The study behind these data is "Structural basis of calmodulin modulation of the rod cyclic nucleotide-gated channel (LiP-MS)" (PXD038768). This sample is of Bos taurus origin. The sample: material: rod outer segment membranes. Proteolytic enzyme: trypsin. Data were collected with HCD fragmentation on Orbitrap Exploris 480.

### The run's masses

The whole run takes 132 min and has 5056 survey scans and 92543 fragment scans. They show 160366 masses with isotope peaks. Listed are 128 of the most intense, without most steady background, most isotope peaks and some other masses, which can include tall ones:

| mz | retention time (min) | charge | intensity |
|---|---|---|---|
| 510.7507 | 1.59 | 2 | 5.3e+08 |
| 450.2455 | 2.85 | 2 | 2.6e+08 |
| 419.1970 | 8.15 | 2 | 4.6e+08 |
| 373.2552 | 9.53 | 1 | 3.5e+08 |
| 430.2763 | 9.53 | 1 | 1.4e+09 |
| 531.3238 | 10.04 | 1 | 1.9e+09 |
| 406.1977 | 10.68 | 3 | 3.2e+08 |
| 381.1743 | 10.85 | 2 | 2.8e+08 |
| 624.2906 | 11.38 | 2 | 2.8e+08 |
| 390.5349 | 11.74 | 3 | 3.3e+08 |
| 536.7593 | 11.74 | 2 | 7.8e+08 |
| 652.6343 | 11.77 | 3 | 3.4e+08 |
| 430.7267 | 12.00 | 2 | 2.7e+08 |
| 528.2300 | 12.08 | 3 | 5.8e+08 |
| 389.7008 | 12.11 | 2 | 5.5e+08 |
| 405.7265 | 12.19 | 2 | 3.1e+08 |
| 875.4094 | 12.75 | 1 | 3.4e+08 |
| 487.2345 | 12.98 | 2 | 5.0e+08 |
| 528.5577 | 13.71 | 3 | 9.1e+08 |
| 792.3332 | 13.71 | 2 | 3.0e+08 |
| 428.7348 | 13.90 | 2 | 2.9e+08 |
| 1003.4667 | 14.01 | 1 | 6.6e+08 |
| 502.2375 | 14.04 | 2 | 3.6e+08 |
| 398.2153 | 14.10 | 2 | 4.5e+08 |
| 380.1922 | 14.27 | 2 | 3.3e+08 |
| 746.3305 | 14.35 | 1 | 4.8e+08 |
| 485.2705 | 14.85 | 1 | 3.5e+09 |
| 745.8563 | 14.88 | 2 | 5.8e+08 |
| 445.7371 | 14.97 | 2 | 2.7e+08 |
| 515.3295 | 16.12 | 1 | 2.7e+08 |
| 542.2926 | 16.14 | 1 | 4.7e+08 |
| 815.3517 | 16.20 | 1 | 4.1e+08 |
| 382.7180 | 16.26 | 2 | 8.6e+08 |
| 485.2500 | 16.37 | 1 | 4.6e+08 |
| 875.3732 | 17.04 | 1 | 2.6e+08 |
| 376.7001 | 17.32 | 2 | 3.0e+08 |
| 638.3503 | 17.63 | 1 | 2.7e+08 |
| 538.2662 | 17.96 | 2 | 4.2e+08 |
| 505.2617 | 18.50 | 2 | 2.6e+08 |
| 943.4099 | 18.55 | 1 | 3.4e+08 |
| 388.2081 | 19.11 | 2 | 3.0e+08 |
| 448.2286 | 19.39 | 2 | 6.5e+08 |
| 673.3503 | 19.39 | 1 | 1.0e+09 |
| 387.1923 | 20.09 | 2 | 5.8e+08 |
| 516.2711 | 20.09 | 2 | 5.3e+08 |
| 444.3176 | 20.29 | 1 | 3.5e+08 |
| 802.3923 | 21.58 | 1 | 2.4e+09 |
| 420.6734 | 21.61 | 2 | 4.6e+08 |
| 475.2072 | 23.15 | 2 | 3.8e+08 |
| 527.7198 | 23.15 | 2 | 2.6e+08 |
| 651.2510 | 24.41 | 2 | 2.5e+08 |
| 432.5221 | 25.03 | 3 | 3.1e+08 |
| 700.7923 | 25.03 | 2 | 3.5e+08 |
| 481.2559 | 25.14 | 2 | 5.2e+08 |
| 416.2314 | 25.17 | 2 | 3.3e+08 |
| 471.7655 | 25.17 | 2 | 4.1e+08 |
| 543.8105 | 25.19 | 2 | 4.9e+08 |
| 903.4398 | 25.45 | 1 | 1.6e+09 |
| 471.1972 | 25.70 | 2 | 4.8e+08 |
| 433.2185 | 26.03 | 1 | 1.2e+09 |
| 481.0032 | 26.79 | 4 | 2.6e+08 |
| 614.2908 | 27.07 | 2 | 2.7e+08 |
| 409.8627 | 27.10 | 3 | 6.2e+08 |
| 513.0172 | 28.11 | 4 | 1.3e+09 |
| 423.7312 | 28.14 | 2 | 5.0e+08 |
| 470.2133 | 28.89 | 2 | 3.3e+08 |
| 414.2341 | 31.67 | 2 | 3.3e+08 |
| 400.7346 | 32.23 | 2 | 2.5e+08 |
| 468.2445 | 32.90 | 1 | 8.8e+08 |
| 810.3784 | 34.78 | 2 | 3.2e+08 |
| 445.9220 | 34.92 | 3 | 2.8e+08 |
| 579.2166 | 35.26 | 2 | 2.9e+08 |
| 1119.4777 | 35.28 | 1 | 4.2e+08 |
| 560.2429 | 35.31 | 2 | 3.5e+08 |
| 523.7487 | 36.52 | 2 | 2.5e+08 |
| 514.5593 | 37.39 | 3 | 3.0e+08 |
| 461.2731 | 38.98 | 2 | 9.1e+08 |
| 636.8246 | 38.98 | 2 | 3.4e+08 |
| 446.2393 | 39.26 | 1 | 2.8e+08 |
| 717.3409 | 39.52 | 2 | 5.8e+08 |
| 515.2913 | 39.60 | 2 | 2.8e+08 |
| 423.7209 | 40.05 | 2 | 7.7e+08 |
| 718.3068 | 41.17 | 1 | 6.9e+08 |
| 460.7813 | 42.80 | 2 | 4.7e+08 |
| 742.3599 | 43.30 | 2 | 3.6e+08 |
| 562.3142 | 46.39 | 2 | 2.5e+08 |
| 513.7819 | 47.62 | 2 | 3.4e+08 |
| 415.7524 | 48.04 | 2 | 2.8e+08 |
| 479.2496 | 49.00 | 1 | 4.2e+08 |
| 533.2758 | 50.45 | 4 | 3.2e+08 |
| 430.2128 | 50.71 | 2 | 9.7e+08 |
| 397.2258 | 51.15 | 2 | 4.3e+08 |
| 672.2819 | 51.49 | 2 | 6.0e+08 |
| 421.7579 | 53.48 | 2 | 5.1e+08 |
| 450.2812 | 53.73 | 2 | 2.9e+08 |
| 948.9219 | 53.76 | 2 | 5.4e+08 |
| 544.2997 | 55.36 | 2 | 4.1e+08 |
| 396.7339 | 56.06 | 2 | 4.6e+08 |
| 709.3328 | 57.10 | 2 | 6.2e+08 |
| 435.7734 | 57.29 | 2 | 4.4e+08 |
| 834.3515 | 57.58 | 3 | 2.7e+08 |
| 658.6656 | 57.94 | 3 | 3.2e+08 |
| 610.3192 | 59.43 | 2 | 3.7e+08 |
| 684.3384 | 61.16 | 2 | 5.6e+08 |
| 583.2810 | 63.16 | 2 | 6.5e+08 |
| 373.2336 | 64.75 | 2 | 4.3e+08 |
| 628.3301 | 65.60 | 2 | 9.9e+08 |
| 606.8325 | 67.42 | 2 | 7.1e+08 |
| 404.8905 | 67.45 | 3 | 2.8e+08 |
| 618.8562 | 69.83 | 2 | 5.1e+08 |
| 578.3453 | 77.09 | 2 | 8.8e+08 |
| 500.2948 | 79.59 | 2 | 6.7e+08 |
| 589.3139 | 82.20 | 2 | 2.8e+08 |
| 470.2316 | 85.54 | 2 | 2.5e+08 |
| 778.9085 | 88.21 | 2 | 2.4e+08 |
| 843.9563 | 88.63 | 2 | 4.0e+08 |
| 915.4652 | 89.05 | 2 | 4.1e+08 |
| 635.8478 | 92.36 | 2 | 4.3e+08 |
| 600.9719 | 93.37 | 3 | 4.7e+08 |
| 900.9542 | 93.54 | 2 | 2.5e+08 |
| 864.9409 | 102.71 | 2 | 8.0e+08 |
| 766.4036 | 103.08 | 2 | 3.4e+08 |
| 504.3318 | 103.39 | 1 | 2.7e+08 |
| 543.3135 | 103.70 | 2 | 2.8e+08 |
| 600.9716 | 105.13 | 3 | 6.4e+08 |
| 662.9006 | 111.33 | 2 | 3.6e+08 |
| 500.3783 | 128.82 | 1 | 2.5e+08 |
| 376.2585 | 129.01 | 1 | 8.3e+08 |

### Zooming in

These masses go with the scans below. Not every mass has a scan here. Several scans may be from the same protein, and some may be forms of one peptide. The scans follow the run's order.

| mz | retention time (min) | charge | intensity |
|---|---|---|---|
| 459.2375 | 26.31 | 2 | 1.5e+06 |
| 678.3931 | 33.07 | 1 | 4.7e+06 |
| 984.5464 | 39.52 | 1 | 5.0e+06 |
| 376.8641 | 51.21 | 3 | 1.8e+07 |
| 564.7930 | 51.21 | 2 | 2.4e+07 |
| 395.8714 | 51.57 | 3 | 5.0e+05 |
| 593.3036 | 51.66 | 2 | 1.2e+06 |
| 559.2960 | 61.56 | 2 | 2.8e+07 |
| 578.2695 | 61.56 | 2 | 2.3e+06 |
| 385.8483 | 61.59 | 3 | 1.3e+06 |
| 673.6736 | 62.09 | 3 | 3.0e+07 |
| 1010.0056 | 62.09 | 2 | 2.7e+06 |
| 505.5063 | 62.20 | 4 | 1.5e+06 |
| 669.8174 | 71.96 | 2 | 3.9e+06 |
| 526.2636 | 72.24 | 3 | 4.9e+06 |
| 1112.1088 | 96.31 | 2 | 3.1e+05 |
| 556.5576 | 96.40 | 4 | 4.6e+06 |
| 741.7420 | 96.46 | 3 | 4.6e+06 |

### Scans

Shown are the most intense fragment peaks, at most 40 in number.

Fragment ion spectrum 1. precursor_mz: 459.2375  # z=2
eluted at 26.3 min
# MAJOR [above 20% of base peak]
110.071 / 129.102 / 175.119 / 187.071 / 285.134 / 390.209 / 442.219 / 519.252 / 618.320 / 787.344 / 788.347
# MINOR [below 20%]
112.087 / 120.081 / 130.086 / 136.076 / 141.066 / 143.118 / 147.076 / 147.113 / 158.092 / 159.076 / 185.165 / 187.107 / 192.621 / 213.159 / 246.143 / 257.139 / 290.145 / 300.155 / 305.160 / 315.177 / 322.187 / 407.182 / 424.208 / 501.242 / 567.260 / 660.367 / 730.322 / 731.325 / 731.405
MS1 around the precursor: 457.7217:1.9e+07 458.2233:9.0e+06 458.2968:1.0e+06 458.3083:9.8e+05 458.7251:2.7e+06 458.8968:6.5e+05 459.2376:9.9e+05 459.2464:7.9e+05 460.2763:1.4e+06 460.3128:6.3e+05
Fragment matches: {"175.119": "y(1)", "390.209": "y(4)", "519.252": "y(5)", "618.320": "y(6)", "731.405": "y(7)", "187.071": "b(2)", "300.155": "b(3)", "158.092": "y(1)-NH3", "315.177": "y(3)-H2O", "501.242": "y(5)-H2O", "159.076": "a(2)", "112.087": "imm(R-NH3)"}
Putative IDs: {"GELVEGTGR": "firm, 99%"}
From: Retinol-binding protein 3 (RBP3, P12661)

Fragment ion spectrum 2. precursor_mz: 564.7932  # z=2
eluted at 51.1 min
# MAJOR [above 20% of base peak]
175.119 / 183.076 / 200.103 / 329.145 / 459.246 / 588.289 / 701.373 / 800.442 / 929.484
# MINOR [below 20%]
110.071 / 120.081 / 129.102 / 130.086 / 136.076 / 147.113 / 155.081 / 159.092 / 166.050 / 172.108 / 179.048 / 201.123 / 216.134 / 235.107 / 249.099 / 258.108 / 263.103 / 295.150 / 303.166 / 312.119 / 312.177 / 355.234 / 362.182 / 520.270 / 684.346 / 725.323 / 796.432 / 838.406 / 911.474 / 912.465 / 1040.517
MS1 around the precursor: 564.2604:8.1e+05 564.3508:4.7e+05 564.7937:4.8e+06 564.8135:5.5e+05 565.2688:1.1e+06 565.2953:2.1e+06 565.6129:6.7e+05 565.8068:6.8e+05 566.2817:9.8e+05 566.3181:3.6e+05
Fragment matches: {"175.119": "y(1)", "312.177": "y(2)", "459.246": "y(3)", "588.289": "y(4)", "701.373": "y(5)", "800.442": "y(6)", "929.484": "y(7)", "200.103": "b(2)", "329.145": "b(3)", "295.150": "y(2)-NH3", "684.346": "y(5)-NH3", "911.474": "y(7)-H2O", "912.465": "y(7)-NH3", "1040.517": "y(8)-NH3", "520.270": "y(8)-H2O^2+", "183.076": "b(2)-NH3", "312.119": "b(3)-NH3", "172.108": "a(2)", "258.108": "internal QE", "110.071": "imm(H)", "120.081": "imm(F)"}
Putative IDs: {"AQEVLEFHR": "firm, 99%"}
From: Retinol-binding protein 3 (RBP3, P12661)

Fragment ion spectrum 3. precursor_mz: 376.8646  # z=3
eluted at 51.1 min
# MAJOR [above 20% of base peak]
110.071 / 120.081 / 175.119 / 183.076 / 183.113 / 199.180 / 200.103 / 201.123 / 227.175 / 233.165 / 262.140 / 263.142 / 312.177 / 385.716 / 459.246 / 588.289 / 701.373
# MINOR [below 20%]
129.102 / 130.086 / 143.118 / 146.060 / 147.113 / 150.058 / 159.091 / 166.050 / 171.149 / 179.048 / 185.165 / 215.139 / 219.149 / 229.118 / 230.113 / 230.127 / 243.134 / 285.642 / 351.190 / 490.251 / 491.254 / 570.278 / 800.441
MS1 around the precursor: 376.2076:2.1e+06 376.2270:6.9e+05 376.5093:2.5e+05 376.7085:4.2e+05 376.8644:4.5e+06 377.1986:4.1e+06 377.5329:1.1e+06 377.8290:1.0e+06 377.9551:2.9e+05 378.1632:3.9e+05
The same neutral mass as scan 2, in a different charge state and at about the same time. Recurring here: that scan's b(2), y(1), y(2), y(3), y(4), y(5) and y(6).
Fragment matches: {"175.119": "y(1)", "312.177": "y(2)", "459.246": "y(3)", "230.127": "y(3)^2+", "588.289": "y(4)", "701.373": "y(5)", "351.190": "y(5)^2+", "800.441": "y(6)", "200.103": "b(2)", "570.278": "y(4)-H2O", "285.642": "y(4)-H2O^2+", "183.076": "b(2)-NH3", "201.123": "internal EV-CO", "215.139": "internal LE-CO", "229.118": "internal EV", "243.134": "internal LE", "110.071": "imm(H)", "120.081": "imm(F)"}
Putative IDs: {"AQEVLEFHR": "firm, 99%"}
From: Retinol-binding protein 3 (RBP3, P12661)

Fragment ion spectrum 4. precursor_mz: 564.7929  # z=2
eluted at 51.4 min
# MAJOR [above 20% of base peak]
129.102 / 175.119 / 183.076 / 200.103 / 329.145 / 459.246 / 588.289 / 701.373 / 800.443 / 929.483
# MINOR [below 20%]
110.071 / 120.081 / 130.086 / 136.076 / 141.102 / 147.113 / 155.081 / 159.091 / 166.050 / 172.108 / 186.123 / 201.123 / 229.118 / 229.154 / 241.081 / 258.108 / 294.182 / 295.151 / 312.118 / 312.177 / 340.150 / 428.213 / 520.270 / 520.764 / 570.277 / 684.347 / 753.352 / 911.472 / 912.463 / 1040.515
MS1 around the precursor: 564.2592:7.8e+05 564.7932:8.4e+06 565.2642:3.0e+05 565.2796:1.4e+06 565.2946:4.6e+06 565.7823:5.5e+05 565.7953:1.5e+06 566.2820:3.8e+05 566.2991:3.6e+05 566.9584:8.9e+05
The same precursor as scan 2 and at about the same time. Shared peaks include scan 2's b(3), y(1), y(2), y(3), y(4), y(5), y(6) and y(7).
Fragment matches: {"175.119": "y(1)", "312.177": "y(2)", "459.246": "y(3)", "588.289": "y(4)", "701.373": "y(5)", "800.443": "y(6)", "929.483": "y(7)", "200.103": "b(2)", "329.145": "b(3)", "428.213": "b(4)", "295.151": "y(2)-NH3", "570.277": "y(4)-H2O", "684.347": "y(5)-NH3", "911.472": "y(7)-H2O", "912.463": "y(7)-NH3", "1040.515": "y(8)-NH3", "520.270": "y(8)-H2O^2+", "520.764": "y(8)-NH3^2+", "183.076": "b(2)-NH3", "312.118": "b(3)-NH3", "172.108": "a(2)", "201.123": "internal EV-CO", "229.118": "internal EV", "258.108": "internal QE", "110.071": "imm(H)", "120.081": "imm(F)"}
Putative IDs: {"AQEVLEFHR": "firm, 99%"}
From: Retinol-binding protein 3 (RBP3, P12661)

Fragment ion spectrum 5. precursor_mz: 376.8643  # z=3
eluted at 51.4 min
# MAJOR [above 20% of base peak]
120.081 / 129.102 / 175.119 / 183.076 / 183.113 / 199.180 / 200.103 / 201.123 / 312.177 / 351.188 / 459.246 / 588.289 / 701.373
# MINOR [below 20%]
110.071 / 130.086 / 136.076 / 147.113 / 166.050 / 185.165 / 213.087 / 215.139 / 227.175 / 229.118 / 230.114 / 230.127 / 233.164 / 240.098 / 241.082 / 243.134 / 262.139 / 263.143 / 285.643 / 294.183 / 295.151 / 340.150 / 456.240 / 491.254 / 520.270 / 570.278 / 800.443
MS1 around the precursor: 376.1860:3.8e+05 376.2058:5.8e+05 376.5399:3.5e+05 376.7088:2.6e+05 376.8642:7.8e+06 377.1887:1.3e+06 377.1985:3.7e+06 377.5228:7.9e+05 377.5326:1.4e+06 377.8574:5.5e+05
Same neutral mass as scan 4, in a different charge state and at about the same time. The peaks in common include scan 4's b(2), y(1), y(2), y(3), y(4), y(5) and y(6).
Fragment matches: {"175.119": "y(1)", "312.177": "y(2)", "459.246": "y(3)", "230.127": "y(3)^2+", "588.289": "y(4)", "701.373": "y(5)", "351.188": "y(5)^2+", "800.443": "y(6)", "200.103": "b(2)", "295.151": "y(2)-NH3", "570.278": "y(4)-H2O", "285.643": "y(4)-H2O^2+", "456.240": "y(7)-H2O^2+", "520.270": "y(8)-H2O^2+", "183.076": "b(2)-NH3", "201.123": "internal EV-CO", "215.139": "internal LE-CO", "229.118": "internal EV", "243.134": "internal LE", "110.071": "imm(H)", "120.081": "imm(F)"}
Putative IDs: {"AQEVLEFHR": "firm, 99%"}
From: Retinol-binding protein 3 (RBP3, P12661)

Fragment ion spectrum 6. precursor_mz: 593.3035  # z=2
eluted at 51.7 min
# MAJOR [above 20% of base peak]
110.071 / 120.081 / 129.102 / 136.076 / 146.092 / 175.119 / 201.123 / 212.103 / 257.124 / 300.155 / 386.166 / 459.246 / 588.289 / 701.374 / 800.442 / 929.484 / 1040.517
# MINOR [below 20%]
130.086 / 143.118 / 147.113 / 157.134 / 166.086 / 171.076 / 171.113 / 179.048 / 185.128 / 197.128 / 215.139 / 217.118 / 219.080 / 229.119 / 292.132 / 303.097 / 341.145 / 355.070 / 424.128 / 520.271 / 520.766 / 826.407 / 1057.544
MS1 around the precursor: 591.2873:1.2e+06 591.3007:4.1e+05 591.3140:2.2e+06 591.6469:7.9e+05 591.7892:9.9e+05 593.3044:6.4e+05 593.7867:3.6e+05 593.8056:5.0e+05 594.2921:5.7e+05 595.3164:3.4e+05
Against scan 3, this peptide measures about 57.02 Da heavier. The peaks in common include scan 3's y(1), y(3), y(4), y(5) and y(6). Moved by the same mass: that scan's b(2) to 257.124.
Fragment matches: {"175.119": "y(1)", "459.246": "y(3)", "588.289": "y(4)", "701.374": "y(5)", "800.442": "y(6)", "929.484": "y(7)", "1057.544": "y(8)", "257.124": "b(2)", "386.166": "b(3)", "1040.517": "y(8)-NH3", "520.271": "y(8)-H2O^2+", "520.766": "y(8)-NH3^2+", "201.123": "internal EV-CO", "229.119": "internal EV", "110.071": "imm(H)", "120.081": "imm(F)"}
Putative IDs: {"[Carbamidomethyl]-AQEVLEFHR": "good, 85%"}
From: Retinol-binding protein 3 (RBP3, P12661)

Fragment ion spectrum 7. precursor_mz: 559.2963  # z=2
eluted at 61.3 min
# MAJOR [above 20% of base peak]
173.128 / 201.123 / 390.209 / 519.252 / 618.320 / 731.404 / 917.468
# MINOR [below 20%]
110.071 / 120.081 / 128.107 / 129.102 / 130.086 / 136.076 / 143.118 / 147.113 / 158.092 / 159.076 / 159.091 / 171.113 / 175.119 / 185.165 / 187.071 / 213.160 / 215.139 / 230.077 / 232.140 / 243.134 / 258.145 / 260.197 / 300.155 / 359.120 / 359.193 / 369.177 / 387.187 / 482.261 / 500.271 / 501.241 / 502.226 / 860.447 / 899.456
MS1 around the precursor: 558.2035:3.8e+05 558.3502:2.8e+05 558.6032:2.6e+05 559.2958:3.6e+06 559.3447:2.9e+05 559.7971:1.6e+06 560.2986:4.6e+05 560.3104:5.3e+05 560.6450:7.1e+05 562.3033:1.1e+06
Relative to scan 1, the neutral mass is about 200.12 Da heavier. Shared peaks include scan 1's y(1), y(4), y(5), y(6) and y(7). Moved by the same mass: that scan's b(2) to 387.187 (b(4) here), b(3) to 500.271 (b(5) here).
Fragment matches: {"175.119": "y(1)", "232.140": "y(2)", "390.209": "y(4)", "519.252": "y(5)", "618.320": "y(6)", "731.404": "y(7)", "860.447": "y(8)", "917.468": "y(9)", "201.123": "b(2)", "258.145": "b(3)", "387.187": "b(4)", "500.271": "b(5)", "158.092": "y(1)-NH3", "501.241": "y(5)-H2O", "502.226": "y(5)-NH3", "899.456": "y(9)-H2O", "369.177": "b(4)-H2O", "482.261": "b(5)-H2O", "173.128": "a(2)", "359.193": "a(4)", "143.118": "internal LG-CO", "159.076": "internal GT", "171.113": "internal LG", "185.165": "internal LV-CO", "187.071": "internal GE", "213.160": "internal LV", "215.139": "internal EL-CO", "243.134": "internal EL", "300.155": "internal LGE"}
Putative IDs: {"SLGELVEGTGR": "firm, 99%"}
From: Retinol-binding protein 3 (RBP3, P12661)

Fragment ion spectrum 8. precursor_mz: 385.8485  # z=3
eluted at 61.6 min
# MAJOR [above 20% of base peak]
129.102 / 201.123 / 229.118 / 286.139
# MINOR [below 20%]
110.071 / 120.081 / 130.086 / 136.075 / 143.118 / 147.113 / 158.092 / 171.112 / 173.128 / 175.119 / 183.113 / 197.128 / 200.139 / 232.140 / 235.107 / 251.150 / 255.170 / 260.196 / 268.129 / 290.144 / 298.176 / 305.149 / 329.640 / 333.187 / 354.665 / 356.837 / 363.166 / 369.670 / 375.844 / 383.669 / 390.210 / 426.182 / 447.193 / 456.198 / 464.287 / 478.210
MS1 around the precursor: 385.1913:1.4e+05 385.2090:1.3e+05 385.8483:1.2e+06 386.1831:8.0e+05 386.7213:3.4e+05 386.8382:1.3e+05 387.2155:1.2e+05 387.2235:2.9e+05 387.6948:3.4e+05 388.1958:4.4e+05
Against scan 7, this peptide measures about 37.95 Da heavier. Recurring here: scan 7's b(2), y(1), y(2) and y(4).
Fragment matches: {"175.119": "y(1)", "232.140": "y(2)", "333.187": "y(3)", "390.210": "y(4)", "478.210": "y(9)^2+", "356.837": "y(10)^3+", "201.123": "b(2)", "158.092": "y(1)-NH3", "183.113": "b(2)-H2O", "173.128": "a(2)", "268.129": "internal VEG-H2O", "286.139": "internal VEG"}
Putative IDs: {"SLGELVEGTGR, carrying a calcium ion in place of two protons (+37.947 Da) at an undetermined site": "good, 90%"}
From: Retinol-binding protein 3 (RBP3, P12661)

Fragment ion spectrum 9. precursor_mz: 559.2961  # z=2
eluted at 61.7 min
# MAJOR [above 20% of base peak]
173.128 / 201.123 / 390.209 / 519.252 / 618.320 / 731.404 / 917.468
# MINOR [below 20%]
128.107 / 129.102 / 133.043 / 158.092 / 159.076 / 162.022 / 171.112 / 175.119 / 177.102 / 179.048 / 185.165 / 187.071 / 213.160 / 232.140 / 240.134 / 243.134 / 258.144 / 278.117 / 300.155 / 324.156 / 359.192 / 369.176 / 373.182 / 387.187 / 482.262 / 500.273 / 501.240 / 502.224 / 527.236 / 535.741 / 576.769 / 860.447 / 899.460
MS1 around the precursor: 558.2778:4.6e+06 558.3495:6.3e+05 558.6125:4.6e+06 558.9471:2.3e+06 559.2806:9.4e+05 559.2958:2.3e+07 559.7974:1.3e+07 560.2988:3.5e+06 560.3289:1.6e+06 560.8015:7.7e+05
Same precursor as scan 7 and at about the same time. Recurring here: scan 7's y(1), y(2), y(4), y(5), y(6), y(7), y(8) and y(9).
Fragment matches: {"175.119": "y(1)", "232.140": "y(2)", "390.209": "y(4)", "519.252": "y(5)", "618.320": "y(6)", "731.404": "y(7)", "860.447": "y(8)", "917.468": "y(9)", "201.123": "b(2)", "258.144": "b(3)", "387.187": "b(4)", "500.273": "b(5)", "158.092": "y(1)-NH3", "373.182": "y(4)-NH3", "501.240": "y(5)-H2O", "502.224": "y(5)-NH3", "899.460": "y(9)-H2O", "240.134": "b(3)-H2O", "369.176": "b(4)-H2O", "482.262": "b(5)-H2O", "173.128": "a(2)", "359.192": "a(4)", "159.076": "internal GT", "171.112": "internal LG", "185.165": "internal LV-CO", "187.071": "internal GE", "213.160": "internal LV", "243.134": "internal EL", "300.155": "internal LGE"}
Putative IDs: {"SLGELVEGTGR": "firm, 99%"}
From: Retinol-binding protein 3 (RBP3, P12661)

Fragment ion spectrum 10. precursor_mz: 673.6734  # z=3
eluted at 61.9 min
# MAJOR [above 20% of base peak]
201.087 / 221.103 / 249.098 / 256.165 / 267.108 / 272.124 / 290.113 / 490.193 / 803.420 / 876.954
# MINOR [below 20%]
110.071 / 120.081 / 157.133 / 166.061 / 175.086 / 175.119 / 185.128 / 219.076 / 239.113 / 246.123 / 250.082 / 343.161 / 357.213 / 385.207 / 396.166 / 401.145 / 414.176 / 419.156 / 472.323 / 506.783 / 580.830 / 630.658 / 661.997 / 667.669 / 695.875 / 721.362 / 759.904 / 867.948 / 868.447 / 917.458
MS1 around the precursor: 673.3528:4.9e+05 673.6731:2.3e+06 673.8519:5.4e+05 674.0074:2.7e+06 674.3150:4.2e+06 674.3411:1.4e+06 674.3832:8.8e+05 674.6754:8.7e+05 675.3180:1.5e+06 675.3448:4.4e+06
Fragment matches: {"175.119": "y(1)", "721.362": "y(6)", "580.830": "y(10)^2+", "695.875": "y(12)^2+", "759.904": "y(13)^2+", "803.420": "y(14)^2+", "876.954": "y(15)^2+", "630.658": "y(16)^3+", "267.108": "b(2)", "414.176": "b(3)", "917.458": "y(8)-NH3", "867.948": "y(15)-H2O^2+", "868.447": "y(15)-NH3^2+", "249.098": "b(2)-H2O", "396.166": "b(3)-H2O", "239.113": "a(2)", "667.669": "p-H2O^3+", "110.071": "imm(H)", "120.081": "imm(F)"}
Putative IDs: {"EHFSQTELLGRPYGTQR": "good, 90%"}
From: Retinol-binding protein 3 (RBP3, P12661)

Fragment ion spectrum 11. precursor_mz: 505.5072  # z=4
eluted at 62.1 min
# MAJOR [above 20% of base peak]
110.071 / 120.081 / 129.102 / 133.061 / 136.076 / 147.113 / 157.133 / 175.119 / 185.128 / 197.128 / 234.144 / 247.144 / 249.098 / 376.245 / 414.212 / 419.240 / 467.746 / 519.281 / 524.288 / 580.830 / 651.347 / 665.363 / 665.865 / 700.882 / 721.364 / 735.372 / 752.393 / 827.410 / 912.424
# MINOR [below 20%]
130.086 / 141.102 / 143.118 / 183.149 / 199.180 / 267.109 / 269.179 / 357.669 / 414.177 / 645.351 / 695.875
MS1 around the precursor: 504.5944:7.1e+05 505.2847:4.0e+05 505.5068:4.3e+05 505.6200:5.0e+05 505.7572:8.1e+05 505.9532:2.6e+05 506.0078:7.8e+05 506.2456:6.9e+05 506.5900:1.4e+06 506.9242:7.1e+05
Same neutral mass as scan 10, at another charge and at about the same time. The peaks in common include scan 10's b(2), b(3), y(1), y(6), y(10)^2+ and y(12)^2+.
Fragment matches: {"175.119": "y(1)", "721.364": "y(6)", "467.746": "y(8)^2+", "524.288": "y(9)^2+", "580.830": "y(10)^2+", "645.351": "y(11)^2+", "695.875": "y(12)^2+", "267.109": "b(2)", "414.177": "b(3)", "249.098": "b(2)-H2O", "110.071": "imm(H)", "120.081": "imm(F)", "136.076": "imm(Y)"}
Putative IDs: {"EHFSQTELLGRPYGTQR": "firm, 99%"}
From: Retinol-binding protein 3 (RBP3, P12661)

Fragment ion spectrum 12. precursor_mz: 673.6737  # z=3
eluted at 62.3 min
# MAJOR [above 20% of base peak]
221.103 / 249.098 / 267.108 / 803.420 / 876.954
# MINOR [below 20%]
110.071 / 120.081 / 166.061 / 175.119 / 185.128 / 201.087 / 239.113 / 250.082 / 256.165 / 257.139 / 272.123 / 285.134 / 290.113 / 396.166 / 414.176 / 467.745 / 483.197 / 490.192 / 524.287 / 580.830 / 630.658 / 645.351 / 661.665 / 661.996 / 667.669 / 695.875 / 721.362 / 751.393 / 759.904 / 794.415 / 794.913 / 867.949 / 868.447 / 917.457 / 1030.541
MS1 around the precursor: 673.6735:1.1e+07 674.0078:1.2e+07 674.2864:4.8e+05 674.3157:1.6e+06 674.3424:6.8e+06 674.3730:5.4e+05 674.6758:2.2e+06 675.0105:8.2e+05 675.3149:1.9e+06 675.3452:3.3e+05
Same neutral mass as scan 11, in a different charge state and at about the same time. The peaks in common include that scan's b(3), y(1), y(6), y(8)^2+, y(9)^2+, y(10)^2+, y(11)^2+ and y(12)^2+.
Fragment matches: {"175.119": "y(1)", "721.362": "y(6)", "467.745": "y(8)^2+", "524.287": "y(9)^2+", "580.830": "y(10)^2+", "645.351": "y(11)^2+", "695.875": "y(12)^2+", "759.904": "y(13)^2+", "803.420": "y(14)^2+", "876.954": "y(15)^2+", "630.658": "y(16)^3+", "267.108": "b(2)", "414.176": "b(3)", "917.457": "y(8)-NH3", "1030.541": "y(9)-NH3", "751.393": "y(13)-NH3^2+", "794.415": "y(14)-H2O^2+", "794.913": "y(14)-NH3^2+", "867.949": "y(15)-H2O^2+", "868.447": "y(15)-NH3^2+", "249.098": "b(2)-H2O", "396.166": "b(3)-H2O", "483.197": "b(4)-H2O", "239.113": "a(2)", "667.669": "p-H2O^3+", "257.139": "internal HF-CO", "285.134": "internal HF", "110.071": "imm(H)", "120.081": "imm(F)"}
Putative IDs: {"EHFSQTELLGRPYGTQR": "firm, 99%"}
From: Retinol-binding protein 3 (RBP3, P12661)

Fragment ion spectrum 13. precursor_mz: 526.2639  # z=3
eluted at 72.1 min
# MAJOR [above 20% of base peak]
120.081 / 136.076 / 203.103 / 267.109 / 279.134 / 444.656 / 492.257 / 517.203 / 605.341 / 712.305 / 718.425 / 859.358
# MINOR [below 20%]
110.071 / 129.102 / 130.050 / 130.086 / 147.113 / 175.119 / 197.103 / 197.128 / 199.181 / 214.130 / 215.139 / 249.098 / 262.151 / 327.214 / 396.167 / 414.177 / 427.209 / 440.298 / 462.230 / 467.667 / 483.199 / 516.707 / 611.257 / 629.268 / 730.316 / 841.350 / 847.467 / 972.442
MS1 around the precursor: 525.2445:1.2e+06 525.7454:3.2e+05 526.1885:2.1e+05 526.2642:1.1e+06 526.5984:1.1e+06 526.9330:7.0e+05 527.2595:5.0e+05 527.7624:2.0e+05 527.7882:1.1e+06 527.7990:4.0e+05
Compared with scan 10, the neutral mass is about 442.23 Da lighter. Shared peaks include scan 10's b(2) and b(3). Shifted by that mass: that scan's y(6) to 279.134 (y(2) here).
Fragment matches: {"279.134": "y(2)", "492.257": "y(4)", "605.341": "y(5)", "718.425": "y(6)", "847.467": "y(7)", "267.109": "b(2)", "414.177": "b(3)", "629.268": "b(5)", "730.316": "b(6)", "859.358": "b(7)", "972.442": "b(8)", "249.098": "b(2)-H2O", "396.167": "b(3)-H2O", "483.199": "b(4)-H2O", "611.257": "b(5)-H2O", "712.305": "b(6)-H2O", "841.350": "b(7)-H2O", "214.130": "internal GR", "327.214": "internal LGR", "440.298": "internal LLGR", "110.071": "imm(H)", "120.081": "imm(F)", "136.076": "imm(Y)"}
Putative IDs: {"EHFSQTELLGRPY": "firm, 99%"}
From: Retinol-binding protein 3 (RBP3, P12661)

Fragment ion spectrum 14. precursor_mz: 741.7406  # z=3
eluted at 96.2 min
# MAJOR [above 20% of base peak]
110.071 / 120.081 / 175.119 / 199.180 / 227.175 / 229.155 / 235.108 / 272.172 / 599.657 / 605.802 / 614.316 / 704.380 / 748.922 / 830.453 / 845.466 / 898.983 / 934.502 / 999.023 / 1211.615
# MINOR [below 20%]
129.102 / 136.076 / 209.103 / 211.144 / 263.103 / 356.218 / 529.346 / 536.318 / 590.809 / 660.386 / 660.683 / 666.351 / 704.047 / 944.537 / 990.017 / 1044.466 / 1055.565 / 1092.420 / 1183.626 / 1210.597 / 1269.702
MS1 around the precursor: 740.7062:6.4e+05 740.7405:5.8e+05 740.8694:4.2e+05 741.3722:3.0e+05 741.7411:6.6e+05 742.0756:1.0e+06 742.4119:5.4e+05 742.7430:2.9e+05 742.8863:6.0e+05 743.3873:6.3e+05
Fragment matches: {"175.119": "y(1)", "529.346": "y(5)", "660.386": "y(6)", "845.466": "y(8)", "944.537": "y(9)", "1269.702": "y(12)", "748.922": "y(14)^2+", "830.453": "y(15)^2+", "898.983": "y(16)^2+", "934.502": "y(17)^2+", "999.023": "y(18)^2+", "666.351": "y(18)^3+", "1055.565": "y(19)^2+", "704.047": "y(19)^3+", "227.175": "b(2)", "356.218": "b(3)", "590.809": "b(10)^2+", "990.017": "y(18)-H2O^2+", "199.180": "a(2)", "209.103": "internal AH", "235.108": "internal YA", "110.071": "imm(H)", "136.076": "imm(Y)", "704.380": "y(19)^3+ M+1"}
Putative IDs: {"LLEAHYARPEVVGQMGALLR": "firm, 99%"}
From: Retinol-binding protein 3 (RBP3, P12661)

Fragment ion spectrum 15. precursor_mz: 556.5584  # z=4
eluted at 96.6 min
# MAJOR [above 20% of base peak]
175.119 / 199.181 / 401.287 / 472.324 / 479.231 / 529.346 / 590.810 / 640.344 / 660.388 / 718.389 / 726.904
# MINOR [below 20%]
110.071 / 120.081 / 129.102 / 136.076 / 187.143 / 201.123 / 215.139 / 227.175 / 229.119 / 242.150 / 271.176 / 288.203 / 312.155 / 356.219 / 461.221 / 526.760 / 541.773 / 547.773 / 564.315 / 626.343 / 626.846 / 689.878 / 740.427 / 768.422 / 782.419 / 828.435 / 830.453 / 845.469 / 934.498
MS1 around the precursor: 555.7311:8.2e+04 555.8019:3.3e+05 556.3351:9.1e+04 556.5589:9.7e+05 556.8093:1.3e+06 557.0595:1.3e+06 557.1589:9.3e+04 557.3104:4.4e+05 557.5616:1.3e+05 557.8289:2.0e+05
The same neutral mass as scan 14, at another charge and at about the same time. The peaks in common include that scan's b(3), b(10)^2+, y(1), y(5), y(6), y(8), y(15)^2+ and y(17)^2+.
Fragment matches: {"175.119": "y(1)", "288.203": "y(2)", "401.287": "y(3)", "472.324": "y(4)", "529.346": "y(5)", "660.388": "y(6)", "845.469": "y(8)", "830.453": "y(15)^2+", "934.498": "y(17)^2+", "227.175": "b(2)", "356.219": "b(3)", "564.315": "b(5)", "590.810": "b(10)^2+", "640.344": "b(11)^2+", "689.878": "b(12)^2+", "718.389": "b(13)^2+", "782.419": "b(14)^2+", "271.176": "y(2)-NH3", "828.435": "y(8)-NH3", "626.343": "y(12)-H2O^2+", "626.846": "y(12)-NH3^2+", "199.181": "a(2)", "201.123": "internal EV-CO", "229.119": "internal EV", "242.150": "internal GAL", "110.071": "imm(H)", "136.076": "imm(Y)"}
Putative IDs: {"LLEAHYARPEVVGQMGALLR": "firm, 99%"}
From: Retinol-binding protein 3 (RBP3, P12661)

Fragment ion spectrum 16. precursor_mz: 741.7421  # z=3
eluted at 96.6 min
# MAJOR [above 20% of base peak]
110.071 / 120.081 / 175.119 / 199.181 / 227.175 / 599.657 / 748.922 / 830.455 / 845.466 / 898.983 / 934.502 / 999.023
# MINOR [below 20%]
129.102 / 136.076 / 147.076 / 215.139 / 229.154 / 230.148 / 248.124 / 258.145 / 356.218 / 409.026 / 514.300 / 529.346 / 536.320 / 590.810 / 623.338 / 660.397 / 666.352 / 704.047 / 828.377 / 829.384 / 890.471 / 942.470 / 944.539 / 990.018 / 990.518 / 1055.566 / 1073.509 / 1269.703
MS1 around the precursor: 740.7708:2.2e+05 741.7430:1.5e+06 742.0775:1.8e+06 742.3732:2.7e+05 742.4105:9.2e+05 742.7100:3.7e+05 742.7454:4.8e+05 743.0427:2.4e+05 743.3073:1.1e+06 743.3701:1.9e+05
The same neutral mass as scan 15, in a different charge state and at about the same time. Recurring here: that scan's b(2), b(3), b(10)^2+, y(1), y(5), y(8), y(15)^2+ and y(17)^2+.
Fragment matches: {"175.119": "y(1)", "529.346": "y(5)", "845.466": "y(8)", "944.539": "y(9)", "1269.703": "y(12)", "748.922": "y(14)^2+", "830.455": "y(15)^2+", "898.983": "y(16)^2+", "934.502": "y(17)^2+", "623.338": "y(17)^3+", "999.023": "y(18)^2+", "666.352": "y(18)^3+", "1055.566": "y(19)^2+", "704.047": "y(19)^3+", "227.175": "b(2)", "356.218": "b(3)", "590.810": "b(10)^2+", "890.471": "y(16)-NH3^2+", "990.018": "y(18)-H2O^2+", "990.518": "y(18)-NH3^2+", "199.181": "a(2)", "110.071": "imm(H)", "136.076": "imm(Y)"}
Putative IDs: {"LLEAHYARPEVVGQMGALLR": "firm, 99%"}
From: Retinol-binding protein 3 (RBP3, P12661)

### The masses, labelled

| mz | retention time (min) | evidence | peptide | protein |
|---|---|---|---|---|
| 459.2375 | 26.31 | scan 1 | GELVEGTGR | RBP3 |
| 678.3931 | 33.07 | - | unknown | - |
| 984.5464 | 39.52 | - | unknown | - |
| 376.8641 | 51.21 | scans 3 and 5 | AQEVLEFHR | RBP3 |
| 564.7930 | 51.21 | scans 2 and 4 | AQEVLEFHR | RBP3 |
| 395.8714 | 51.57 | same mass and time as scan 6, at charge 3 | [Carbamidomethyl]-AQEVLEFHR | RBP3 |
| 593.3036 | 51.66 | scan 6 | [Carbamidomethyl]-AQEVLEFHR | RBP3 |
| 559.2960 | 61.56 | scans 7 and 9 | SLGELVEGTGR | RBP3 |
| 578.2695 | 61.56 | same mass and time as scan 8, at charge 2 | SLGELVEGTGR with a calcium ion in place of two protons (+37.947 Da) (unlocalised) | RBP3 |
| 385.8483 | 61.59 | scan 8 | SLGELVEGTGR with a calcium ion in place of two protons (+37.947 Da); the site is not settled | RBP3 |
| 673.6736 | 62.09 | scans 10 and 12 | EHFSQTELLGRPYGTQR | RBP3 |
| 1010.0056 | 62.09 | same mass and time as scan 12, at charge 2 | EHFSQTELLGRPYGTQR | RBP3 |
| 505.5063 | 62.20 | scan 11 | EHFSQTELLGRPYGTQR | RBP3 |
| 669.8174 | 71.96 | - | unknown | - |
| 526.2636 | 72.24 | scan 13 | EHFSQTELLGRPY | RBP3 |
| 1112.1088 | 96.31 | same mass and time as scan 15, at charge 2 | LLEAHYARPEVVGQMGALLR | RBP3 |
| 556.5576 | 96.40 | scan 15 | LLEAHYARPEVVGQMGALLR | RBP3 |
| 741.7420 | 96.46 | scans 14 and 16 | LLEAHYARPEVVGQMGALLR | RBP3 |

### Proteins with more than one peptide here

- Scans 1, 2, 3, 4, 5, 6, 7, 8, 9, 10, 11, 12, 13, 14, 15 and 16: 6 peptides of Retinol-binding protein 3 (RBP3, P12661). These scans cover residues 517-533 and 624-663 of its 1286 residues.